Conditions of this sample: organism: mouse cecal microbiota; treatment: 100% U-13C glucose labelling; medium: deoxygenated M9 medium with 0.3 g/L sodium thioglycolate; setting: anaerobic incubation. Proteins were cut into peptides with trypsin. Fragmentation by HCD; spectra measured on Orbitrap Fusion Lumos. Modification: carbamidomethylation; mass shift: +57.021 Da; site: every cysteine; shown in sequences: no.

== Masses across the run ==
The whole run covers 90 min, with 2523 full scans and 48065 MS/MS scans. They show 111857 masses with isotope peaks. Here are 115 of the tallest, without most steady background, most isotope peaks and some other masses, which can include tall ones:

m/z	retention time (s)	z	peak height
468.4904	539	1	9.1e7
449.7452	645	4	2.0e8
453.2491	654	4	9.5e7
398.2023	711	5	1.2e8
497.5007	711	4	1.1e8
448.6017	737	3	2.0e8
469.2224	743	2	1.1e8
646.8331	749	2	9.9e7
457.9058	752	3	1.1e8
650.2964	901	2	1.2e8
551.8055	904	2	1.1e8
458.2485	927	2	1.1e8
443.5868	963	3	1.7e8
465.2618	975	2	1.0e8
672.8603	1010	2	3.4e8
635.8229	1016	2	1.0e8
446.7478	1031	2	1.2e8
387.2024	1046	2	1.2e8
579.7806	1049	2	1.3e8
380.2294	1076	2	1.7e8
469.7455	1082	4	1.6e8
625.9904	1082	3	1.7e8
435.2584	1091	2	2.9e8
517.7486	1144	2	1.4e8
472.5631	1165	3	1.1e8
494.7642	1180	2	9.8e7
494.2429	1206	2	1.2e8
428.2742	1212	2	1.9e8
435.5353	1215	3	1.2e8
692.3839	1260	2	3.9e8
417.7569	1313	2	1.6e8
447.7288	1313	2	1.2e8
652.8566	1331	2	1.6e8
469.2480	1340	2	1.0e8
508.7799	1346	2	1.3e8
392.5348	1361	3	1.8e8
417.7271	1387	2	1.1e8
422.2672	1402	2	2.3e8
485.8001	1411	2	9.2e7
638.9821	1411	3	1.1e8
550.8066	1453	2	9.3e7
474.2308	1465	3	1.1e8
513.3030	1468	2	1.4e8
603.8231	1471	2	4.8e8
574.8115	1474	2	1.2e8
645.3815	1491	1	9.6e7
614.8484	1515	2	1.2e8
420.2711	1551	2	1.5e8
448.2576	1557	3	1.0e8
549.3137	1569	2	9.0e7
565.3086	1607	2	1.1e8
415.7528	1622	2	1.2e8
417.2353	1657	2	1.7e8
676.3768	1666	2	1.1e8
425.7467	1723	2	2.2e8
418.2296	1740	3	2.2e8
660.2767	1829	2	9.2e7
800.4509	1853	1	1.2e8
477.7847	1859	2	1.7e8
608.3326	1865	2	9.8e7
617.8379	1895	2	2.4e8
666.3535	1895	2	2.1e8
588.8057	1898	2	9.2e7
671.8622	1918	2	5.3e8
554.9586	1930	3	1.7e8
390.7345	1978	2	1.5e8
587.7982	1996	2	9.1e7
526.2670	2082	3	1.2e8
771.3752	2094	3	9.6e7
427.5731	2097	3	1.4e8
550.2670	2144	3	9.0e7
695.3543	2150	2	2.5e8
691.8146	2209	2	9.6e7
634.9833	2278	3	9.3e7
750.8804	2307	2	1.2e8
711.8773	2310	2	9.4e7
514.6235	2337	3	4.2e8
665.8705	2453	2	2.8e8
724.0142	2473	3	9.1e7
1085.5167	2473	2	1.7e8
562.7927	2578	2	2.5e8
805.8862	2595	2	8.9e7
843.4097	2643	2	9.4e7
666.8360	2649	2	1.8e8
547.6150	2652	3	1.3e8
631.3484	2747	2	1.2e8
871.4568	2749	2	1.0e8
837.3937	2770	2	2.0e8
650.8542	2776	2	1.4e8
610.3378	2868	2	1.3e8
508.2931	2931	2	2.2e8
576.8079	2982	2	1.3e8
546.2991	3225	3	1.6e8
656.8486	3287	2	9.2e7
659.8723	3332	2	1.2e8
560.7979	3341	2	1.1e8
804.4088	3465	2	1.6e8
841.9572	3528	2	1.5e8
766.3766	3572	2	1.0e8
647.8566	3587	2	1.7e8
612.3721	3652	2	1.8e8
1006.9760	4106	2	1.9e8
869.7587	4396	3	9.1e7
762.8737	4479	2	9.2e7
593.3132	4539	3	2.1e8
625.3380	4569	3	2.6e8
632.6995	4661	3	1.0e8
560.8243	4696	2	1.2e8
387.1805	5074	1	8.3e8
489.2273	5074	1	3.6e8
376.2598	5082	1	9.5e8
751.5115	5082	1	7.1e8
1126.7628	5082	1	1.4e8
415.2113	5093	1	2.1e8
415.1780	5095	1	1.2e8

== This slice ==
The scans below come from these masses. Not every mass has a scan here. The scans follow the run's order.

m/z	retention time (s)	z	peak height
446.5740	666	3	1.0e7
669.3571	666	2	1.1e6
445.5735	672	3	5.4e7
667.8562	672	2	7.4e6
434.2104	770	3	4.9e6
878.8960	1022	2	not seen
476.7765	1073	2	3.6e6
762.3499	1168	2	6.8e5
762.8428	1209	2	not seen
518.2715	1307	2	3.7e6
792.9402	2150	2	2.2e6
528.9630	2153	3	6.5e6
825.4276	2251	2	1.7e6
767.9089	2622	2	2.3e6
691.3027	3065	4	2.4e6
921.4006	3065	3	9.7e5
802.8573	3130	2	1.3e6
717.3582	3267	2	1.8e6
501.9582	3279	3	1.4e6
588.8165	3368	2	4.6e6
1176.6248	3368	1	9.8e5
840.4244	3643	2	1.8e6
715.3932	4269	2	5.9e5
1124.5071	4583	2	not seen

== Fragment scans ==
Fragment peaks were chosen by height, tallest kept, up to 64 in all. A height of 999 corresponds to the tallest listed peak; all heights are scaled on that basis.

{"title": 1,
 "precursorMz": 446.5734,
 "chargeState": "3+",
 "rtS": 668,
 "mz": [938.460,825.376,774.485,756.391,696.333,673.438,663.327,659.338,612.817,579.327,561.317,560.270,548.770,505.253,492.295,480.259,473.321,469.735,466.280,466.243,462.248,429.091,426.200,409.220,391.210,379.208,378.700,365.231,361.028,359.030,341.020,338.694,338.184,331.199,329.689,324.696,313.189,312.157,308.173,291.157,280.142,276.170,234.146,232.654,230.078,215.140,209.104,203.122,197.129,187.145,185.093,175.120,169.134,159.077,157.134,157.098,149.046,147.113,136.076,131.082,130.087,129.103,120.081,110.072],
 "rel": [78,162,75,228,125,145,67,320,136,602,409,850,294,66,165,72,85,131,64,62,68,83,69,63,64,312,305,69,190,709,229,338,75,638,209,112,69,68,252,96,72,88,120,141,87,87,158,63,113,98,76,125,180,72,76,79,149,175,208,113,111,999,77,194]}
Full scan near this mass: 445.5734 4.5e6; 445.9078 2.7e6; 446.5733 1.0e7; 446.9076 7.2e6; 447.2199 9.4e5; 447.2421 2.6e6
Top hit: VAHAISPVDNPSK picked at isotope +3
Match confidence: very likely
Peak annotations: 110.072 imm H; 129.103 y1-H2O; 130.087 y1-NH3; 147.113 y1; 157.098 y3-H2O²⁺; 169.134 internal PV-CO; 185.093 internal SP; 197.129 internal PV; 209.104 internal AH; 230.078 internal DN; 234.146 y2; 280.142 internal AHA; 308.173 b3; 312.157 internal PVD; 313.189 y3-H2O; 329.689 b7-H2O²⁺; 331.199 y3; 338.694 b7²⁺; 378.700 y7²⁺; 379.208 b4; 409.220 internal HAIS; 426.200 internal PVDN; 492.295 b5; 560.270 y5; 561.317 b6-H2O; 579.327 b6; 659.338 y6; 756.391 y7

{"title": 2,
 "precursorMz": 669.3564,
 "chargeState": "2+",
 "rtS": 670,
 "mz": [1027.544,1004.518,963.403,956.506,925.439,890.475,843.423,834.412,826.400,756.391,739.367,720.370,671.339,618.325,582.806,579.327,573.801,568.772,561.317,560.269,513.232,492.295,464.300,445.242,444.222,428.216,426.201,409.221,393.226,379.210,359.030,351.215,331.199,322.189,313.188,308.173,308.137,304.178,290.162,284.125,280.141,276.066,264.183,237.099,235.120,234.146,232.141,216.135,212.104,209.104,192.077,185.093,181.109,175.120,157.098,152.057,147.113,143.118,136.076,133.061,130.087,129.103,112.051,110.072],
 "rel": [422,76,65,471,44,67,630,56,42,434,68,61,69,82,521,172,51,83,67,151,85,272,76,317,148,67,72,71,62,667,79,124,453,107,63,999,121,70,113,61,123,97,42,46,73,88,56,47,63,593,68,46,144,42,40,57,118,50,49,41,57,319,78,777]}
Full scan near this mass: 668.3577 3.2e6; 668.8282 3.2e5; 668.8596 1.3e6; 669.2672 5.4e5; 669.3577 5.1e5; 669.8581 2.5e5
Top hit: VAHAISPVDNPSK picked at isotope +3
Match confidence: very likely
Peak annotations: 110.072 imm H; 129.103 y1-H2O; 130.087 y1-NH3; 143.118 a2; 147.113 y1; 157.098 internal SP-CO; 181.109 internal AH-CO; 185.093 internal SP; 209.104 internal AH; 212.104 internal NP; 216.135 y2-H2O; 234.146 y2; 280.141 internal AHA; 308.173 b3; 313.188 y3-H2O; 322.189 internal HAI; 331.199 y3; 351.215 a4; 379.210 b4; 393.226 internal AHAI; 409.221 internal HAIS; 426.201 internal PVDN; 428.216 y4-NH3; 445.242 y4; 464.300 a5; 492.295 b5; 560.269 y5; 561.317 b6-H2O; 573.801 y11-H2O²⁺; 579.327 b6; 582.806 y11²⁺; 618.325 y12²⁺; 739.367 y7-NH3; 756.391 y7; 826.400 y8-NH3; 843.423 y8; 890.475 b9; 956.506 y9; 1004.518 b10; 1027.544 y10

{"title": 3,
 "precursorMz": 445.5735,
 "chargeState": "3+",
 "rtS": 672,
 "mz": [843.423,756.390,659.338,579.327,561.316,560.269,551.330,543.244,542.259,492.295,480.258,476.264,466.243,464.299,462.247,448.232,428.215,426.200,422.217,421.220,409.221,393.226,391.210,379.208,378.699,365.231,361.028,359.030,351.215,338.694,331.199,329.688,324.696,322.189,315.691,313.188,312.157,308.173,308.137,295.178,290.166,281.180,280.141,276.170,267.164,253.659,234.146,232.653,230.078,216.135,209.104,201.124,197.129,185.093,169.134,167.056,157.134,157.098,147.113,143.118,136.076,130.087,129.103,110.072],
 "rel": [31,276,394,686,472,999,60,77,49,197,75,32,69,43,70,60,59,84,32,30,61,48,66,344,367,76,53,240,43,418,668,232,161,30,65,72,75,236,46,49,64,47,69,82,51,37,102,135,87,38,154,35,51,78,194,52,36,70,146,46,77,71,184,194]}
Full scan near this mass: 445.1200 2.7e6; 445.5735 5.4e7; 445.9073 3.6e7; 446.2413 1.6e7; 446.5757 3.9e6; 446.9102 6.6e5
Top hit: VAHAISPVDNPSK
Match confidence: near certain
Peak annotations: 110.072 imm H; 129.103 y1-H2O; 130.087 y1-NH3; 143.118 a2; 147.113 y1; 157.098 y3-H2O²⁺; 169.134 internal PV-CO; 185.093 internal SP; 197.129 internal PV; 201.124 internal IS; 209.104 internal AH; 216.135 y2-H2O; 230.078 internal DN; 234.146 y2; 280.141 internal AHA; 290.166 b6²⁺; 308.173 b3; 312.157 internal PVD; 313.188 y3-H2O; 322.189 internal HAI; 329.688 b7-H2O²⁺; 331.199 y3; 338.694 b7²⁺; 351.215 a4; 378.699 y7²⁺; 379.208 b4; 393.226 internal AHAI; 409.221 internal HAIS; 422.217 y8²⁺; 426.200 internal PVDN; 428.215 y4-NH3; 464.299 a5; 492.295 b5; 542.259 y5-H2O; 543.244 y5-NH3; 551.330 a6; 560.269 y5; 561.316 b6-H2O; 579.327 b6; 659.338 y6; 756.390 y7; 843.423 y8

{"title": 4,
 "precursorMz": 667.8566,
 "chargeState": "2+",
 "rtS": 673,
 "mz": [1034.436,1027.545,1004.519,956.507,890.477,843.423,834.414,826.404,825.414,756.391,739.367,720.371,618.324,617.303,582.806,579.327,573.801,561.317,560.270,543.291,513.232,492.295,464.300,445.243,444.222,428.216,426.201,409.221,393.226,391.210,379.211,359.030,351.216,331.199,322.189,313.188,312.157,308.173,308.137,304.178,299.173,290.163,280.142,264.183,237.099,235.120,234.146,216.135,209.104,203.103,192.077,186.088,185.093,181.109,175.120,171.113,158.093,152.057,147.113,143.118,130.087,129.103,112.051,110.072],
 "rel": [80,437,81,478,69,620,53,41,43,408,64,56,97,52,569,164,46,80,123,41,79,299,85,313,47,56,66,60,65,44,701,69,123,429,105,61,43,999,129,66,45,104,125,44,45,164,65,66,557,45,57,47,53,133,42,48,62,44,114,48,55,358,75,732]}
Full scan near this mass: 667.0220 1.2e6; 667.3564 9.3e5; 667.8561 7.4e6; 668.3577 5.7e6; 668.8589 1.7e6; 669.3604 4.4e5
The same neutral mass as scan 3, in a different charge state and at about the same time. The peaks in common include scan 3's b5, b6, y1, y2, y3, y5, y7 and y8.
Top hit: VAHAISPVDNPSK
Match confidence: near certain
Peak annotations: 110.072 imm H; 129.103 y1-H2O; 130.087 y1-NH3; 143.118 a2; 147.113 y1; 171.113 b2; 181.109 internal AH-CO; 185.093 internal SP; 209.104 internal AH; 216.135 y2-H2O; 234.146 y2; 280.142 internal AHA; 308.173 b3; 312.157 internal PVD; 313.188 y3-H2O; 322.189 internal HAI; 331.199 y3; 351.216 a4; 379.211 b4; 393.226 internal AHAI; 409.221 internal HAIS; 426.201 internal PVDN; 428.216 y4-NH3; 445.243 y4; 464.300 a5; 492.295 b5; 560.270 y5; 561.317 b6-H2O; 573.801 y11-H2O²⁺; 579.327 b6; 582.806 y11²⁺; 618.324 y12²⁺; 739.367 y7-NH3; 756.391 y7; 825.414 y8-H2O; 826.404 y8-NH3; 843.423 y8; 890.477 b9; 956.507 y9; 1004.519 b10; 1027.545 y10

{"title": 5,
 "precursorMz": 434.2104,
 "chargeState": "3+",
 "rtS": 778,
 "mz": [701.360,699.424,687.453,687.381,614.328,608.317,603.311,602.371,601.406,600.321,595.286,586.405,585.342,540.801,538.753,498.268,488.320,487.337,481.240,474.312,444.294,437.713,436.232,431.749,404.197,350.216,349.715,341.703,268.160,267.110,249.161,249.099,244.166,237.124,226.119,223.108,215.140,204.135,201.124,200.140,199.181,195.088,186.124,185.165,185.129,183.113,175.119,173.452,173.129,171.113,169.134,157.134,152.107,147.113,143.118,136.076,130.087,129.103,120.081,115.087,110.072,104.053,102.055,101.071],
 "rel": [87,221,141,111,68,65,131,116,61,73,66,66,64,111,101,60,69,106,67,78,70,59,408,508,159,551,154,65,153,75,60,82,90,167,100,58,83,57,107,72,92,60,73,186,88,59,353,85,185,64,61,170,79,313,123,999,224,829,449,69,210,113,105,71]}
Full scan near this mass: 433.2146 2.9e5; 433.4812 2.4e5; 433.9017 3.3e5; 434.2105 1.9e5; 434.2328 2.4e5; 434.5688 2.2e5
Top hit: no reliable match

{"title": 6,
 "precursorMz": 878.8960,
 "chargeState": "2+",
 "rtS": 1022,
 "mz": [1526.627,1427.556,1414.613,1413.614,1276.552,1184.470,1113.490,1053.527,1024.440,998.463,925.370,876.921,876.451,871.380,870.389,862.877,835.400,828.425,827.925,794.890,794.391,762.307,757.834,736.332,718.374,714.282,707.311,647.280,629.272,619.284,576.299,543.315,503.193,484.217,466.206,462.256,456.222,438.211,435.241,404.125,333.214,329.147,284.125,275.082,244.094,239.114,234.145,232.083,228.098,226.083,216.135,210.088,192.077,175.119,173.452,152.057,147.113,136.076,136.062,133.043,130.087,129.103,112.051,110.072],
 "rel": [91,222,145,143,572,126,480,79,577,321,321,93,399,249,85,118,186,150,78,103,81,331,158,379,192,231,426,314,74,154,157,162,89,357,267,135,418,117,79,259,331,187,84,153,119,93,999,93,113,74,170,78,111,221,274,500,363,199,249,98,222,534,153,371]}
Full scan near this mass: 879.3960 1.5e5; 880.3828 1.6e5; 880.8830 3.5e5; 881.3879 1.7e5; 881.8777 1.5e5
Top hit: unassigned

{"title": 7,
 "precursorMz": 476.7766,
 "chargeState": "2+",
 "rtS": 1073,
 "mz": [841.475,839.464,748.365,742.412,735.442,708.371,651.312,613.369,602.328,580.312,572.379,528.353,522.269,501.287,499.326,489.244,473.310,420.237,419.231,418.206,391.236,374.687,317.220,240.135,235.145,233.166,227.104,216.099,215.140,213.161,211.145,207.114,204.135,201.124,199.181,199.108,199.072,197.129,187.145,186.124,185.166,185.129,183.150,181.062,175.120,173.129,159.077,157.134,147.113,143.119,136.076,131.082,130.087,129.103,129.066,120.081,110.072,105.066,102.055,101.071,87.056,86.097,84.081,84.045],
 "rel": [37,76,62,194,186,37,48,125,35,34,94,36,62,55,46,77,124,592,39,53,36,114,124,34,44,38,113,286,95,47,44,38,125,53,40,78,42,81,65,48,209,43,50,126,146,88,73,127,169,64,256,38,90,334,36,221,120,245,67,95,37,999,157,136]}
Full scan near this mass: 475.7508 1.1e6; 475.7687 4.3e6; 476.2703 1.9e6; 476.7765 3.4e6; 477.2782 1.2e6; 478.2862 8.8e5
Top hit: IPEGPLAQK
Match confidence: near certain
Peak annotations: 84.045 imm E-H2O; 84.081 imm K-NH3; 86.097 imm L/I; 101.071 imm Q; 102.055 imm E; 129.103 y1-H2O; 130.087 y1-NH3; 147.113 y1; 183.150 a2; 211.145 b2; 420.237 y8²⁺; 613.369 y6; 742.412 y7; 839.464 y8
Further peaks fit a co-eluting peptide: SQYVGVIGK [z=2] - 204.135 y2; 216.099 b2; 317.220 y3; 473.310 y5; 572.379 y6; 735.442 y7

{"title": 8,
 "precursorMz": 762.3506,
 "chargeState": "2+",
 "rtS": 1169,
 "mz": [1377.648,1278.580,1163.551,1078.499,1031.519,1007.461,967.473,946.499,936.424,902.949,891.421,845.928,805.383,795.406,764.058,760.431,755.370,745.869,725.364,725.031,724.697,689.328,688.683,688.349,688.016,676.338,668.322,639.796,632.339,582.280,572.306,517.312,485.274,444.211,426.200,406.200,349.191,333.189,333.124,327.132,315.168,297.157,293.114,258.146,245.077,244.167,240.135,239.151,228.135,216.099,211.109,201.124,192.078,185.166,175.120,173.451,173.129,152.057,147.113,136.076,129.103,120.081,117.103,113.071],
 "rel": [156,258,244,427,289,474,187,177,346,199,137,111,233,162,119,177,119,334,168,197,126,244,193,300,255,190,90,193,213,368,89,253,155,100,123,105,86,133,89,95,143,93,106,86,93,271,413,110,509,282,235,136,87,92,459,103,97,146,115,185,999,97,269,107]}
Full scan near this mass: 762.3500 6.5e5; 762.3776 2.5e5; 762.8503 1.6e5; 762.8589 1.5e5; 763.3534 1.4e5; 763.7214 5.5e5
Top hit: GMGSLAAMENGSKDR
Match confidence: toss-up
Next best: GMGSIAAMENGSKDR, toss-up
The I/L forms fit the peaks equally well.
Peak annotations for the first candidate: 175.120 y1; 333.124 b4; 668.322 y13²⁺; 676.338 y6; 805.383 y7; 936.424 y8; 1007.461 y9; 1078.499 y10

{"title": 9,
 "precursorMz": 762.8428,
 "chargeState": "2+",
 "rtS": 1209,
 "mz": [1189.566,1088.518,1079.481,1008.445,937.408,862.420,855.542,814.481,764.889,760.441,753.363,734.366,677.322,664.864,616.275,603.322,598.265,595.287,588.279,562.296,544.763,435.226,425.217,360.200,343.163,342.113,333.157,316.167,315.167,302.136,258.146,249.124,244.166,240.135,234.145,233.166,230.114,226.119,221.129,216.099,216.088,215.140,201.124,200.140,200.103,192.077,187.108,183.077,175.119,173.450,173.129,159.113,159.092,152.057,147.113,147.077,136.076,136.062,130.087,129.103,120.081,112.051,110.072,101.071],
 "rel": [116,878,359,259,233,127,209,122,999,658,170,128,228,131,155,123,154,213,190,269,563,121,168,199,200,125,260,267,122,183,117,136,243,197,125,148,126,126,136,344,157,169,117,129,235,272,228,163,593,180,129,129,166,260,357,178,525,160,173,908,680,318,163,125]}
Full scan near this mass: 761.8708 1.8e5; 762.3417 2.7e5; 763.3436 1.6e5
Top hit: GMGSIAAMEN(deam)GSKDR
Match confidence: likely
Peak annotations: 175.119 y1; 562.296 y5; 588.279 b7; 677.322 y6; 937.408 y8; 1008.445 y9; 1079.481 y10

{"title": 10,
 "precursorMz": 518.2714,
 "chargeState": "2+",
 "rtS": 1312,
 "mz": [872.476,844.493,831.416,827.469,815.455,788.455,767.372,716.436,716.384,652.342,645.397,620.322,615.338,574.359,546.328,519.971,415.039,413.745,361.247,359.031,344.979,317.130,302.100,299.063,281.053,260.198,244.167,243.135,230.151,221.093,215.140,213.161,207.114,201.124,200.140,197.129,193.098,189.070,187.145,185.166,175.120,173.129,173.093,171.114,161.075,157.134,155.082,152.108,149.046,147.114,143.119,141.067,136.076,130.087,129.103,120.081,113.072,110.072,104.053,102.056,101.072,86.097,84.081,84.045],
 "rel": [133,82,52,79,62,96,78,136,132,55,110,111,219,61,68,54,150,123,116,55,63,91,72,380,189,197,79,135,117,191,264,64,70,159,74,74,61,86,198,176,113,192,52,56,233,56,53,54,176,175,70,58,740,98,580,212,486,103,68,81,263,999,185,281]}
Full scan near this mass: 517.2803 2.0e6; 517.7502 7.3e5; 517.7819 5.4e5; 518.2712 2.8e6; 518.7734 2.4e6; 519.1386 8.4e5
Top hit: YGVTPEEIK
Match confidence: near certain
Peak annotations: 84.045 imm E-H2O; 84.081 imm K-NH3; 86.097 imm L/I; 102.056 imm E; 129.103 y1-H2O; 130.087 y1-NH3; 136.076 imm Y; 147.114 y1; 193.098 a2; 221.093 b2; 260.198 y2; 615.338 y5; 716.384 y6; 815.455 y7; 872.476 y8

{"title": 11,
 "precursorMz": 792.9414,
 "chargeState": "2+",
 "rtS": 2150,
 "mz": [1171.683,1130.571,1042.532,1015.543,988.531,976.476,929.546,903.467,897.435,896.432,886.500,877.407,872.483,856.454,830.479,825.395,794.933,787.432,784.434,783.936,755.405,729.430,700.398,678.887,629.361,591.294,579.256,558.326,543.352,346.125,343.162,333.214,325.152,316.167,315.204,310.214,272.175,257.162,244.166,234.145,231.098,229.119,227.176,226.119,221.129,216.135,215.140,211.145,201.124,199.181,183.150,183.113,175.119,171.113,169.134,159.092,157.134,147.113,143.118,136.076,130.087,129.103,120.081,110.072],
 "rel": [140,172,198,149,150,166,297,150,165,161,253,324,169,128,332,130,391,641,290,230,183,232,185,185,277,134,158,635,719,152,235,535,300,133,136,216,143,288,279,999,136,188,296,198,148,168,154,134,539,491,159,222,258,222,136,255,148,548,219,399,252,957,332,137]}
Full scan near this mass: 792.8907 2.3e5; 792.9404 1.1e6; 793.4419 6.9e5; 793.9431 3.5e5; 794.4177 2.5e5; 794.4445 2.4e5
Top hit: EVNANKVTWPIVSK
Match confidence: near certain
Peak annotations: 129.103 y1-H2O; 130.087 y1-NH3; 147.113 y1; 159.092 imm W; 183.150 internal PI-CO; 201.124 a2; 211.145 internal PI; 216.135 y2-H2O; 229.119 b2; 234.145 y2; 310.214 internal PIV; 315.204 y3-H2O; 325.152 b3-H2O; 333.214 y3; 343.162 b3; 543.352 y5; 678.887 y12²⁺; 729.430 y6; 755.405 b7; 783.936 precursor-H2O²⁺; 784.434 precursor-NH3²⁺; 830.479 y7; 856.454 b8; 929.546 y8; 1042.532 b9; 1171.683 y10

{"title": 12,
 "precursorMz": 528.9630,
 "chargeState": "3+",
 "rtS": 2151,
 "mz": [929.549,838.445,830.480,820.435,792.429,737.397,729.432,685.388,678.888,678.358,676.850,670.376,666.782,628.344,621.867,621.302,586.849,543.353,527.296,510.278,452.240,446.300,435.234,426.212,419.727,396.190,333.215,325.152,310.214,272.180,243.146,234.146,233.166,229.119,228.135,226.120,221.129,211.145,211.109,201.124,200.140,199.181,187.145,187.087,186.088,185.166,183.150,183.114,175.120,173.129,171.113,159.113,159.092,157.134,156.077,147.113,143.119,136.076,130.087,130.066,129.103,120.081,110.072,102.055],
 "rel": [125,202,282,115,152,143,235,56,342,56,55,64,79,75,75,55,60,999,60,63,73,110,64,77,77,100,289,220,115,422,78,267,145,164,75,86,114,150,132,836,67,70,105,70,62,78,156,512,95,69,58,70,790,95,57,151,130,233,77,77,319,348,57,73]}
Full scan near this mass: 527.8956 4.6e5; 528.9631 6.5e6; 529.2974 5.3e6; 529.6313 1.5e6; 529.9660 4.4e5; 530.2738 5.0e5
Same neutral mass as scan 11, in a different charge state and at about the same time. Recurring here: that scan's y1, y2, y3, y5, y6, y7, y8 and y12²⁺.
Top hit: EVNANKVTWPIVSK
Match confidence: near certain
Peak annotations: 102.055 a1; 129.103 y1-H2O; 130.087 y1-NH3; 147.113 y1; 159.092 imm W; 183.150 internal PI-CO; 186.088 internal NA; 201.124 a2; 211.109 b2-H2O; 211.145 internal PI; 229.119 b2; 234.146 y2; 243.146 internal NK; 272.180 y5²⁺; 310.214 internal PIV; 325.152 b3-H2O; 333.215 y3; 396.190 b4-H2O; 419.727 b8-H2O²⁺; 446.300 y4; 543.353 y5; 621.867 y11²⁺; 670.376 y12-NH3²⁺; 678.888 y12²⁺; 729.432 y6; 737.397 b7-H2O; 830.480 y7; 838.445 b8-H2O; 929.549 y8

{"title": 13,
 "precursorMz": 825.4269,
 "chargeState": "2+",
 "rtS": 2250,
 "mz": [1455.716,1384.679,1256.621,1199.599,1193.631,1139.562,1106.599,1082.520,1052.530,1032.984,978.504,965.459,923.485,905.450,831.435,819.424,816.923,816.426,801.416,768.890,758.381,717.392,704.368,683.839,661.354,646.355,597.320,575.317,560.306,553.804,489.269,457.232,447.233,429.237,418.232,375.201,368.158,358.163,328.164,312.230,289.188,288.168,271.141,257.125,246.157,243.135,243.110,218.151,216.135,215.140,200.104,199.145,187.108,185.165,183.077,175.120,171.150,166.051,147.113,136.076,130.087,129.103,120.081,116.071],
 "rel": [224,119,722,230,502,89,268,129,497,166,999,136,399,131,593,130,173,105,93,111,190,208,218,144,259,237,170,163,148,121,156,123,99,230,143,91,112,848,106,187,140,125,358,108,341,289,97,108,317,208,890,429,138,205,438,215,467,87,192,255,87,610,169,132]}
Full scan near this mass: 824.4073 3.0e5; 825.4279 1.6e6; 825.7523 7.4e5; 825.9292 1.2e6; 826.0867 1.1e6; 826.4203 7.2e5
Top hit: VPKSSAFAESALSEAR
Match confidence: likely
Peak annotations: 120.081 imm F; 175.120 y1; 246.157 y2; 375.201 y3; 575.317 y5; 646.355 y6; 717.392 b7; 816.426 precursor-H2O²⁺; 816.923 precursor-NH3²⁺

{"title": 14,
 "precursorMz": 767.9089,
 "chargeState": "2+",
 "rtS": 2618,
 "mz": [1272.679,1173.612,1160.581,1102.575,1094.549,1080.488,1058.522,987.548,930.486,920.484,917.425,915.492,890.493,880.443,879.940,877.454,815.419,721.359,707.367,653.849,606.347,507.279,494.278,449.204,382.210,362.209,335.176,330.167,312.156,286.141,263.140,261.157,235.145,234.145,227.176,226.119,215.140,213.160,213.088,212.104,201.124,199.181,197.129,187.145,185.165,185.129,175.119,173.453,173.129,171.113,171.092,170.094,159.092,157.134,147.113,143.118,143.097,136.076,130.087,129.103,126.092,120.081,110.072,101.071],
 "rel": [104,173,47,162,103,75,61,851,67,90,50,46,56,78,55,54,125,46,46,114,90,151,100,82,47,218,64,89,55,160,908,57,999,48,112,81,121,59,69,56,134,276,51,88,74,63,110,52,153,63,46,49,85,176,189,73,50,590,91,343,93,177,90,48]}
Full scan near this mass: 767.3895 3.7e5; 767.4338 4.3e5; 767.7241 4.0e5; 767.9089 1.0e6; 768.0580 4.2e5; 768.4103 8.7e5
Top hit: VYVADPGNLVSSSVK
Match confidence: near certain
Peak annotations: 129.103 y1-H2O; 130.087 y1-NH3; 136.076 imm Y; 143.118 internal VA-CO; 147.113 y1; 171.113 internal VA; 185.165 internal LV-CO; 213.088 internal DP; 213.160 internal LV; 235.145 a2; 263.140 b2; 286.141 internal VAD; 362.209 b3; 382.210 internal PGNL; 449.204 internal YVAD; 494.278 y10²⁺; 507.279 y5; 606.347 y6; 890.493 y9; 987.548 y10; 1102.575 y11; 1173.612 y12; 1272.679 y13

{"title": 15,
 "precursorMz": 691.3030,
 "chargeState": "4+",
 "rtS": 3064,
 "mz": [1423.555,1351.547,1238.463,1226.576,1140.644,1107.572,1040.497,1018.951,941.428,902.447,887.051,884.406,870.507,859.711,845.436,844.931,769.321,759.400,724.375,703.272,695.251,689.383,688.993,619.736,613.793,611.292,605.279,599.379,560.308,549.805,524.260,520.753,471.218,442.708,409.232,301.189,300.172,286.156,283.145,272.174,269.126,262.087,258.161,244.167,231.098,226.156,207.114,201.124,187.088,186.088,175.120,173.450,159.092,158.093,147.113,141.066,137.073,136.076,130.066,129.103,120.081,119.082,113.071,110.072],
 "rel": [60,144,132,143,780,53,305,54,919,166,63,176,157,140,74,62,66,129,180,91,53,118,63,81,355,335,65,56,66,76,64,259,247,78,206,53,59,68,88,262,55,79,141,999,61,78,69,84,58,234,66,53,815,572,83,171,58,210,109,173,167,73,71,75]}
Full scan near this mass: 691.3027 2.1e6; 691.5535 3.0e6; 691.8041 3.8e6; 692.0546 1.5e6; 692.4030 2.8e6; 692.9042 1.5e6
Top hit: NATEFYHDTDN(deam)NIWVGCISDHPR
Match confidence: toss-up
Next best: NATEFYHDTDNN(deam)IWVGCISDHPR, toss-up
The doubt is over which residue is modified.
Peak annotations for the first candidate: 110.072 imm H; 120.081 imm F; 136.076 imm Y; 158.093 a2; 159.092 imm W; 175.120 y1; 186.088 b2; 201.124 internal IS; 231.098 internal TE; 258.161 internal WV-CO; 269.126 b3-H2O; 272.174 y2; 286.156 internal WV; 300.172 internal IW; 409.232 y3; 442.708 y7²⁺; 471.218 y8²⁺; 520.753 y9²⁺; 524.260 y4; 605.279 y10-NH3²⁺; 611.292 y5; 613.793 y10²⁺; 703.272 b12-H2O²⁺; 724.375 y6; 859.711 y21³⁺; 884.406 y7; 941.428 y8; 1018.951 y17²⁺; 1040.497 y9; 1226.576 y10; 1423.555 b12

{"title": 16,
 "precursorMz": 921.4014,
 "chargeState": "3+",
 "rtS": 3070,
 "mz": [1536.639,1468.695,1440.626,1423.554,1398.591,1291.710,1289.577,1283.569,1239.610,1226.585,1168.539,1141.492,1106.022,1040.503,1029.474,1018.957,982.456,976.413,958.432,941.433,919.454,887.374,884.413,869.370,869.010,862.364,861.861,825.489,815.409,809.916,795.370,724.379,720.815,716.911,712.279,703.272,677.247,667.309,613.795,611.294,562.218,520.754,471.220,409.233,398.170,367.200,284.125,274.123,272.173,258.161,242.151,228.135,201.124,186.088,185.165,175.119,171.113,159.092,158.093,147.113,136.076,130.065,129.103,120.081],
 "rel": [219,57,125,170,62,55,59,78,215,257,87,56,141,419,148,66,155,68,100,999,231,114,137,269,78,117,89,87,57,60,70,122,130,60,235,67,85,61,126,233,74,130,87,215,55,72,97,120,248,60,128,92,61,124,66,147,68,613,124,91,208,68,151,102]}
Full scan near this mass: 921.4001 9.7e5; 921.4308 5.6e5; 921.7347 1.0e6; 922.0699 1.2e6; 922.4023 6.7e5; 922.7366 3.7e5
Top hit: NATEFYHDTDNN(deam)IWVGCISDHPR
Match confidence: toss-up
Next best: NATEFYHDTDN(deam)NIWVGCISDHPR, long shot
The doubt is over which residue is modified.
Peak annotations for the first candidate: 120.081 imm F; 136.076 imm Y; 158.093 a2; 159.092 imm W; 175.119 y1; 186.088 b2; 201.124 internal IS; 272.173 y2; 274.123 internal CI; 398.170 b4-H2O; 409.233 y3; 471.220 y8²⁺; 520.754 y9²⁺; 611.294 y5; 613.795 y10²⁺; 703.272 b12-H2O²⁺; 712.279 b12²⁺; 724.379 y6; 861.861 b14²⁺; 862.364 b14²⁺ iso1; 884.413 y7; 941.433 y8; 1018.957 y17²⁺; 1040.503 y9; 1226.585 y10; 1423.554 b12; 1536.639 b13

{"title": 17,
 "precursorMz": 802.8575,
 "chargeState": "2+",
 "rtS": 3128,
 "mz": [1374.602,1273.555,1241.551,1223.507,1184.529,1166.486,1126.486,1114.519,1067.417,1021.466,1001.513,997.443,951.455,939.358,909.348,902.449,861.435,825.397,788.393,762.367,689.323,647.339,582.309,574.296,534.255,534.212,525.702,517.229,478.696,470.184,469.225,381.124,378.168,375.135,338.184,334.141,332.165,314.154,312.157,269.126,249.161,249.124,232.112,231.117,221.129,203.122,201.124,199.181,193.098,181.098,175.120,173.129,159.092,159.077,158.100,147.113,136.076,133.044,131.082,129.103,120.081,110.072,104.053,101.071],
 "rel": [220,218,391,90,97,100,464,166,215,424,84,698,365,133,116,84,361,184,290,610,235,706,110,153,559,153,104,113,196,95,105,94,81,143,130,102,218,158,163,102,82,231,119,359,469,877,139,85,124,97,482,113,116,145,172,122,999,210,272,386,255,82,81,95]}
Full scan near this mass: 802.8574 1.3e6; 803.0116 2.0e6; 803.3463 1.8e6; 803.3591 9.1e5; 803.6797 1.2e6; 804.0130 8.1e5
Top hit: MVTFEGDNELMYR
Match confidence: near certain
Peak annotations: 104.053 imm M; 120.081 imm F; 136.076 imm Y; 175.120 y1; 203.122 a2; 231.117 b2; 314.154 b3-H2O; 332.165 b3; 334.141 internal FEG; 338.184 y2; 378.168 internal TFE; 469.225 y3; 582.309 y4; 825.397 y6; 997.443 y8; 1126.486 y9; 1273.555 y10; 1374.602 y11

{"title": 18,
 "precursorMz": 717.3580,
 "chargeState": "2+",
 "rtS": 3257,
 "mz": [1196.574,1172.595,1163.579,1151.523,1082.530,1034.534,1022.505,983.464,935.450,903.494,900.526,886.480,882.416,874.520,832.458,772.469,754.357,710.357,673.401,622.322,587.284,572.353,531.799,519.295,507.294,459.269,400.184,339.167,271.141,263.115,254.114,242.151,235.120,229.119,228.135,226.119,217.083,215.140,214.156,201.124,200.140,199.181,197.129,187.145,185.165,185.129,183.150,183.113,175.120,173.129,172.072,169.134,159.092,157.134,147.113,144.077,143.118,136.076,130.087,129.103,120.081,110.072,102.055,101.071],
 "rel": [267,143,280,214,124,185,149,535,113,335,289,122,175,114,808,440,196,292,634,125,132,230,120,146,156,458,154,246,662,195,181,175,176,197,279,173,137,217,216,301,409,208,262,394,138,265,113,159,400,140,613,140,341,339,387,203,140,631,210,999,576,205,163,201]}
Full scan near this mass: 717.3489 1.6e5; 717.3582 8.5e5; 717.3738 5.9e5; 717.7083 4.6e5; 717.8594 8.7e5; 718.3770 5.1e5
Top hit: NGVEMAPIDNFVK
Match confidence: near certain
Peak annotations: 102.055 imm E; 120.081 imm F; 129.103 y1-H2O; 130.087 y1-NH3; 144.077 a2; 147.113 y1; 172.072 b2; 254.114 b3-NH3; 271.141 b3; 400.184 b4; 507.294 y4; 587.284 internal PIDNF; 622.322 y5; 832.458 y7; 903.494 y8; 1034.534 y9; 1163.579 y10
Further peaks fit a co-eluting peptide: KYAGVTDAETDVQVTLGQVR [z=3] - 175.120 y1; 459.269 y4; 519.295 b5; 572.353 y5; 673.401 y6; 772.469 y7; 900.526 y8; 935.450 b9; 1151.523 b11

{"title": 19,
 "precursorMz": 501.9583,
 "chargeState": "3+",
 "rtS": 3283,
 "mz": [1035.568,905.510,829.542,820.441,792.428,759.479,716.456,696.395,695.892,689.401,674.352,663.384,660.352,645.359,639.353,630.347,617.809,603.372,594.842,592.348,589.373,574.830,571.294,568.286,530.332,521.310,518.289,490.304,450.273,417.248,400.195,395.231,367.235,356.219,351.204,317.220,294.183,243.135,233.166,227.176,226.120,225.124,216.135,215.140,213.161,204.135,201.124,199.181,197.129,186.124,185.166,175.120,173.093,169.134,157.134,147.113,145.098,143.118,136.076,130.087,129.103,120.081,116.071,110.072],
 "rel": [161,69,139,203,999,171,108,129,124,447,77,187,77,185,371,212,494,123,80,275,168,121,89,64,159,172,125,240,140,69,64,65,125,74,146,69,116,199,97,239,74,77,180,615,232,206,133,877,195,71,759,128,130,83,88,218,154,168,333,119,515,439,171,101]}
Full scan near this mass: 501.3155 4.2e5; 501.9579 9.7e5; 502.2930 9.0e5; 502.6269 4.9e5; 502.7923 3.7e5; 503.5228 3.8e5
Top hit: IIEISKMPQFLGK
Match confidence: near certain
Peak annotations: 120.081 imm F; 129.103 y1-H2O; 130.087 y1-NH3; 147.113 y1; 186.124 y2-H2O; 199.181 a2; 204.135 y2; 227.176 b2; 317.220 y3; 356.219 b3; 518.289 y9²⁺; 574.830 y10²⁺; 592.348 y5; 630.347 y11-H2O²⁺; 639.353 y11²⁺; 689.401 y6; 695.892 y12²⁺; 696.395 y12²⁺ iso1; 820.441 y7; 1035.568 y9

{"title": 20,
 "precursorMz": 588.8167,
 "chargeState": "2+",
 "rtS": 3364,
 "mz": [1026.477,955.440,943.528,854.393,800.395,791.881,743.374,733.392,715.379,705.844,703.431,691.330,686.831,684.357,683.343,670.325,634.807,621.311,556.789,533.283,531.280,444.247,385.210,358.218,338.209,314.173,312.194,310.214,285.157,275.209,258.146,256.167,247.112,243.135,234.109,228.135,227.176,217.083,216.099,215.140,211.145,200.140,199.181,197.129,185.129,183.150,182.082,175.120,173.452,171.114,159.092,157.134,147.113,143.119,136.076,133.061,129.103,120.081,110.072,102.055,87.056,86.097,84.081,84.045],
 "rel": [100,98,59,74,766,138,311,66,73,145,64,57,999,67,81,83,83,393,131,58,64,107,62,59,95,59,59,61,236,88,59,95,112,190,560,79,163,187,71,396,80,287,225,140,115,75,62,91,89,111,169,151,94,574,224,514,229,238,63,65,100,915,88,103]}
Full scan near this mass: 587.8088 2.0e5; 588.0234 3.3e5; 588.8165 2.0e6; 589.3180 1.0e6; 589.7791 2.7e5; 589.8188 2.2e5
Top hit: LLGSFQSPITN
Match confidence: near certain
Peak annotations: 84.045 imm Q-NH3; 86.097 imm L/I; 87.056 imm N; 120.081 imm F; 133.061 y1; 199.181 a2; 216.099 y2-H2O; 217.083 y2-NH3; 227.176 b2; 234.109 y2; 258.146 internal LGS; 312.194 internal PIT; 444.247 y4; 531.280 y5; 715.379 b7-H2O; 733.392 b7; 943.528 b9

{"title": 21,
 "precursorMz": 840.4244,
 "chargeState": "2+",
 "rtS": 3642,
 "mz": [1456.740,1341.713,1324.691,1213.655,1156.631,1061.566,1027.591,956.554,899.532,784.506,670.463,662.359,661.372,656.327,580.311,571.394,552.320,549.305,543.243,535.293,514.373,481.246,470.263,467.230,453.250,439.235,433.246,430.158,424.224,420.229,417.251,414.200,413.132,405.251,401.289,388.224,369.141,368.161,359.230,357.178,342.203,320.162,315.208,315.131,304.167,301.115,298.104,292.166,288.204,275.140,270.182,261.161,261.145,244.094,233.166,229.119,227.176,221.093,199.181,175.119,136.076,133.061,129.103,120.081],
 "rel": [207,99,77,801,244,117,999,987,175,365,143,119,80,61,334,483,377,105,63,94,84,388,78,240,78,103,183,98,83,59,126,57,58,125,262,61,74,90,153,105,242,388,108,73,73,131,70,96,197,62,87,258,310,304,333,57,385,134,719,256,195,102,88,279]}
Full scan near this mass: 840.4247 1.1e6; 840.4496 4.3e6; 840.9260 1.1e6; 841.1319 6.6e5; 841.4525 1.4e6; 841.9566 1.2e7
Top hit: FGNSGGVTEAVLQCLK
Match confidence: toss-up
Peak annotations: 120.081 imm F; 129.103 y1-H2O; 420.229 y3; 661.372 y5; 1061.566 y9

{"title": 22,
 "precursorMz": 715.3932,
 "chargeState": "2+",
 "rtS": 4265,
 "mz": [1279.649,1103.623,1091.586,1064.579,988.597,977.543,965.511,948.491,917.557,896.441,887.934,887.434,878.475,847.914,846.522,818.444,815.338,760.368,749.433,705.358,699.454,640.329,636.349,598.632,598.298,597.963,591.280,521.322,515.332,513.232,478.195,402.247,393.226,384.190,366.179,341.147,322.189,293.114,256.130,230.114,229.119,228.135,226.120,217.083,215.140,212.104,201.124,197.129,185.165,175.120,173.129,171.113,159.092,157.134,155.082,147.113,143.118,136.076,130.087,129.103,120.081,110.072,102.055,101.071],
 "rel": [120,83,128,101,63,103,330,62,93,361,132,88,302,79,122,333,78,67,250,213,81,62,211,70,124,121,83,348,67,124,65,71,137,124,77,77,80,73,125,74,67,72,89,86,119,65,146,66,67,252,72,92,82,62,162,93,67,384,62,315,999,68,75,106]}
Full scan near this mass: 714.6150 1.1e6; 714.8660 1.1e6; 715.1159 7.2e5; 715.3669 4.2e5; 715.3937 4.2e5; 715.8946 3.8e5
Top hit: TPQDAAFAIIGLGR
Match confidence: near certain
Peak annotations: 101.071 imm Q; 120.081 imm F; 171.113 a2; 175.120 y1; 228.135 internal GLG; 341.147 internal PQD; 402.247 y4; 513.232 b5; 515.332 y5; 699.454 y7; 846.522 y8; 917.557 y9; 988.597 y10; 1103.623 y11

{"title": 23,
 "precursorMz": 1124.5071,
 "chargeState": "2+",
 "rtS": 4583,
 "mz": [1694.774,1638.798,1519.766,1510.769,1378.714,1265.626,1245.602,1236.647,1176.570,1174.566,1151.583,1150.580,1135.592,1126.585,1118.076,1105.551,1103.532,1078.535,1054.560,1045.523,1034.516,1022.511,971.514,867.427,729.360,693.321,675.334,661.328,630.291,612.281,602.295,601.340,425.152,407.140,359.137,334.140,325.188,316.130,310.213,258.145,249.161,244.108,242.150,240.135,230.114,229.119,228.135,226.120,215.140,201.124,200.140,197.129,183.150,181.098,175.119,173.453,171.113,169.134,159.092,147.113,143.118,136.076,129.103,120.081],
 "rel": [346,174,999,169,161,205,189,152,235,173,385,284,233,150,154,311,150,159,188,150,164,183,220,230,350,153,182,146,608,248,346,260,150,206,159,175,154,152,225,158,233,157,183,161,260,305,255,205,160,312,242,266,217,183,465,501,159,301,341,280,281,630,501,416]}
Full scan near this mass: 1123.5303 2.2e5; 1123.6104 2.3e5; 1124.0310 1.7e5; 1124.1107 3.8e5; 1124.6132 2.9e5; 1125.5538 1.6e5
Top hit: LYFGDDDSMVAEVIDNTTSR
Match confidence: toss-up
Peak annotations: 120.081 imm F; 136.076 imm Y; 175.119 y1; 249.161 a2; 693.321 y6; 1034.516 y9; 1105.551 y10

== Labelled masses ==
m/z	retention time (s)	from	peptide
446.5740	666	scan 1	VAHAISPVDNPSK picked at isotope +3
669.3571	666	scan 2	VAHAISPVDNPSK picked at isotope +3
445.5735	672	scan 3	VAHAISPVDNPSK
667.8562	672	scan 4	VAHAISPVDNPSK
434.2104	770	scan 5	unlabelled
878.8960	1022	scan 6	unlabelled
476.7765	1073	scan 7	IPEGPLAQK
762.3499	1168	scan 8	GMGSLAAMENGSKDR (I or L uncertain)
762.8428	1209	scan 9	GMGSIAAMEN(deam)GSKDR (uncertain)
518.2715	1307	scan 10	YGVTPEEIK
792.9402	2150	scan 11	EVNANKVTWPIVSK
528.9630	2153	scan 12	EVNANKVTWPIVSK
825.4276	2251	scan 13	VPKSSAFAESALSEAR (uncertain)
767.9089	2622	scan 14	VYVADPGNLVSSSVK
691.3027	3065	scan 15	NATEFYHDTDN(deam)NIWVGCISDHPR (site uncertain)
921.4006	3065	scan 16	NATEFYHDTDNN(deam)IWVGCISDHPR (site uncertain)
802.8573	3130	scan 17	MVTFEGDNELMYR
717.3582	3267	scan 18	NGVEMAPIDNFVK
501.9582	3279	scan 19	IIEISKMPQFLGK
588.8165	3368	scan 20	LLGSFQSPITN
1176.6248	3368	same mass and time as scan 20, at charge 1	LLGSFQSPITN
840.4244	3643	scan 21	FGNSGGVTEAVLQCLK (uncertain)
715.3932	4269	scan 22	TPQDAAFAIIGLGR
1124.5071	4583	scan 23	LYFGDDDSMVAEVIDNTTSR (uncertain)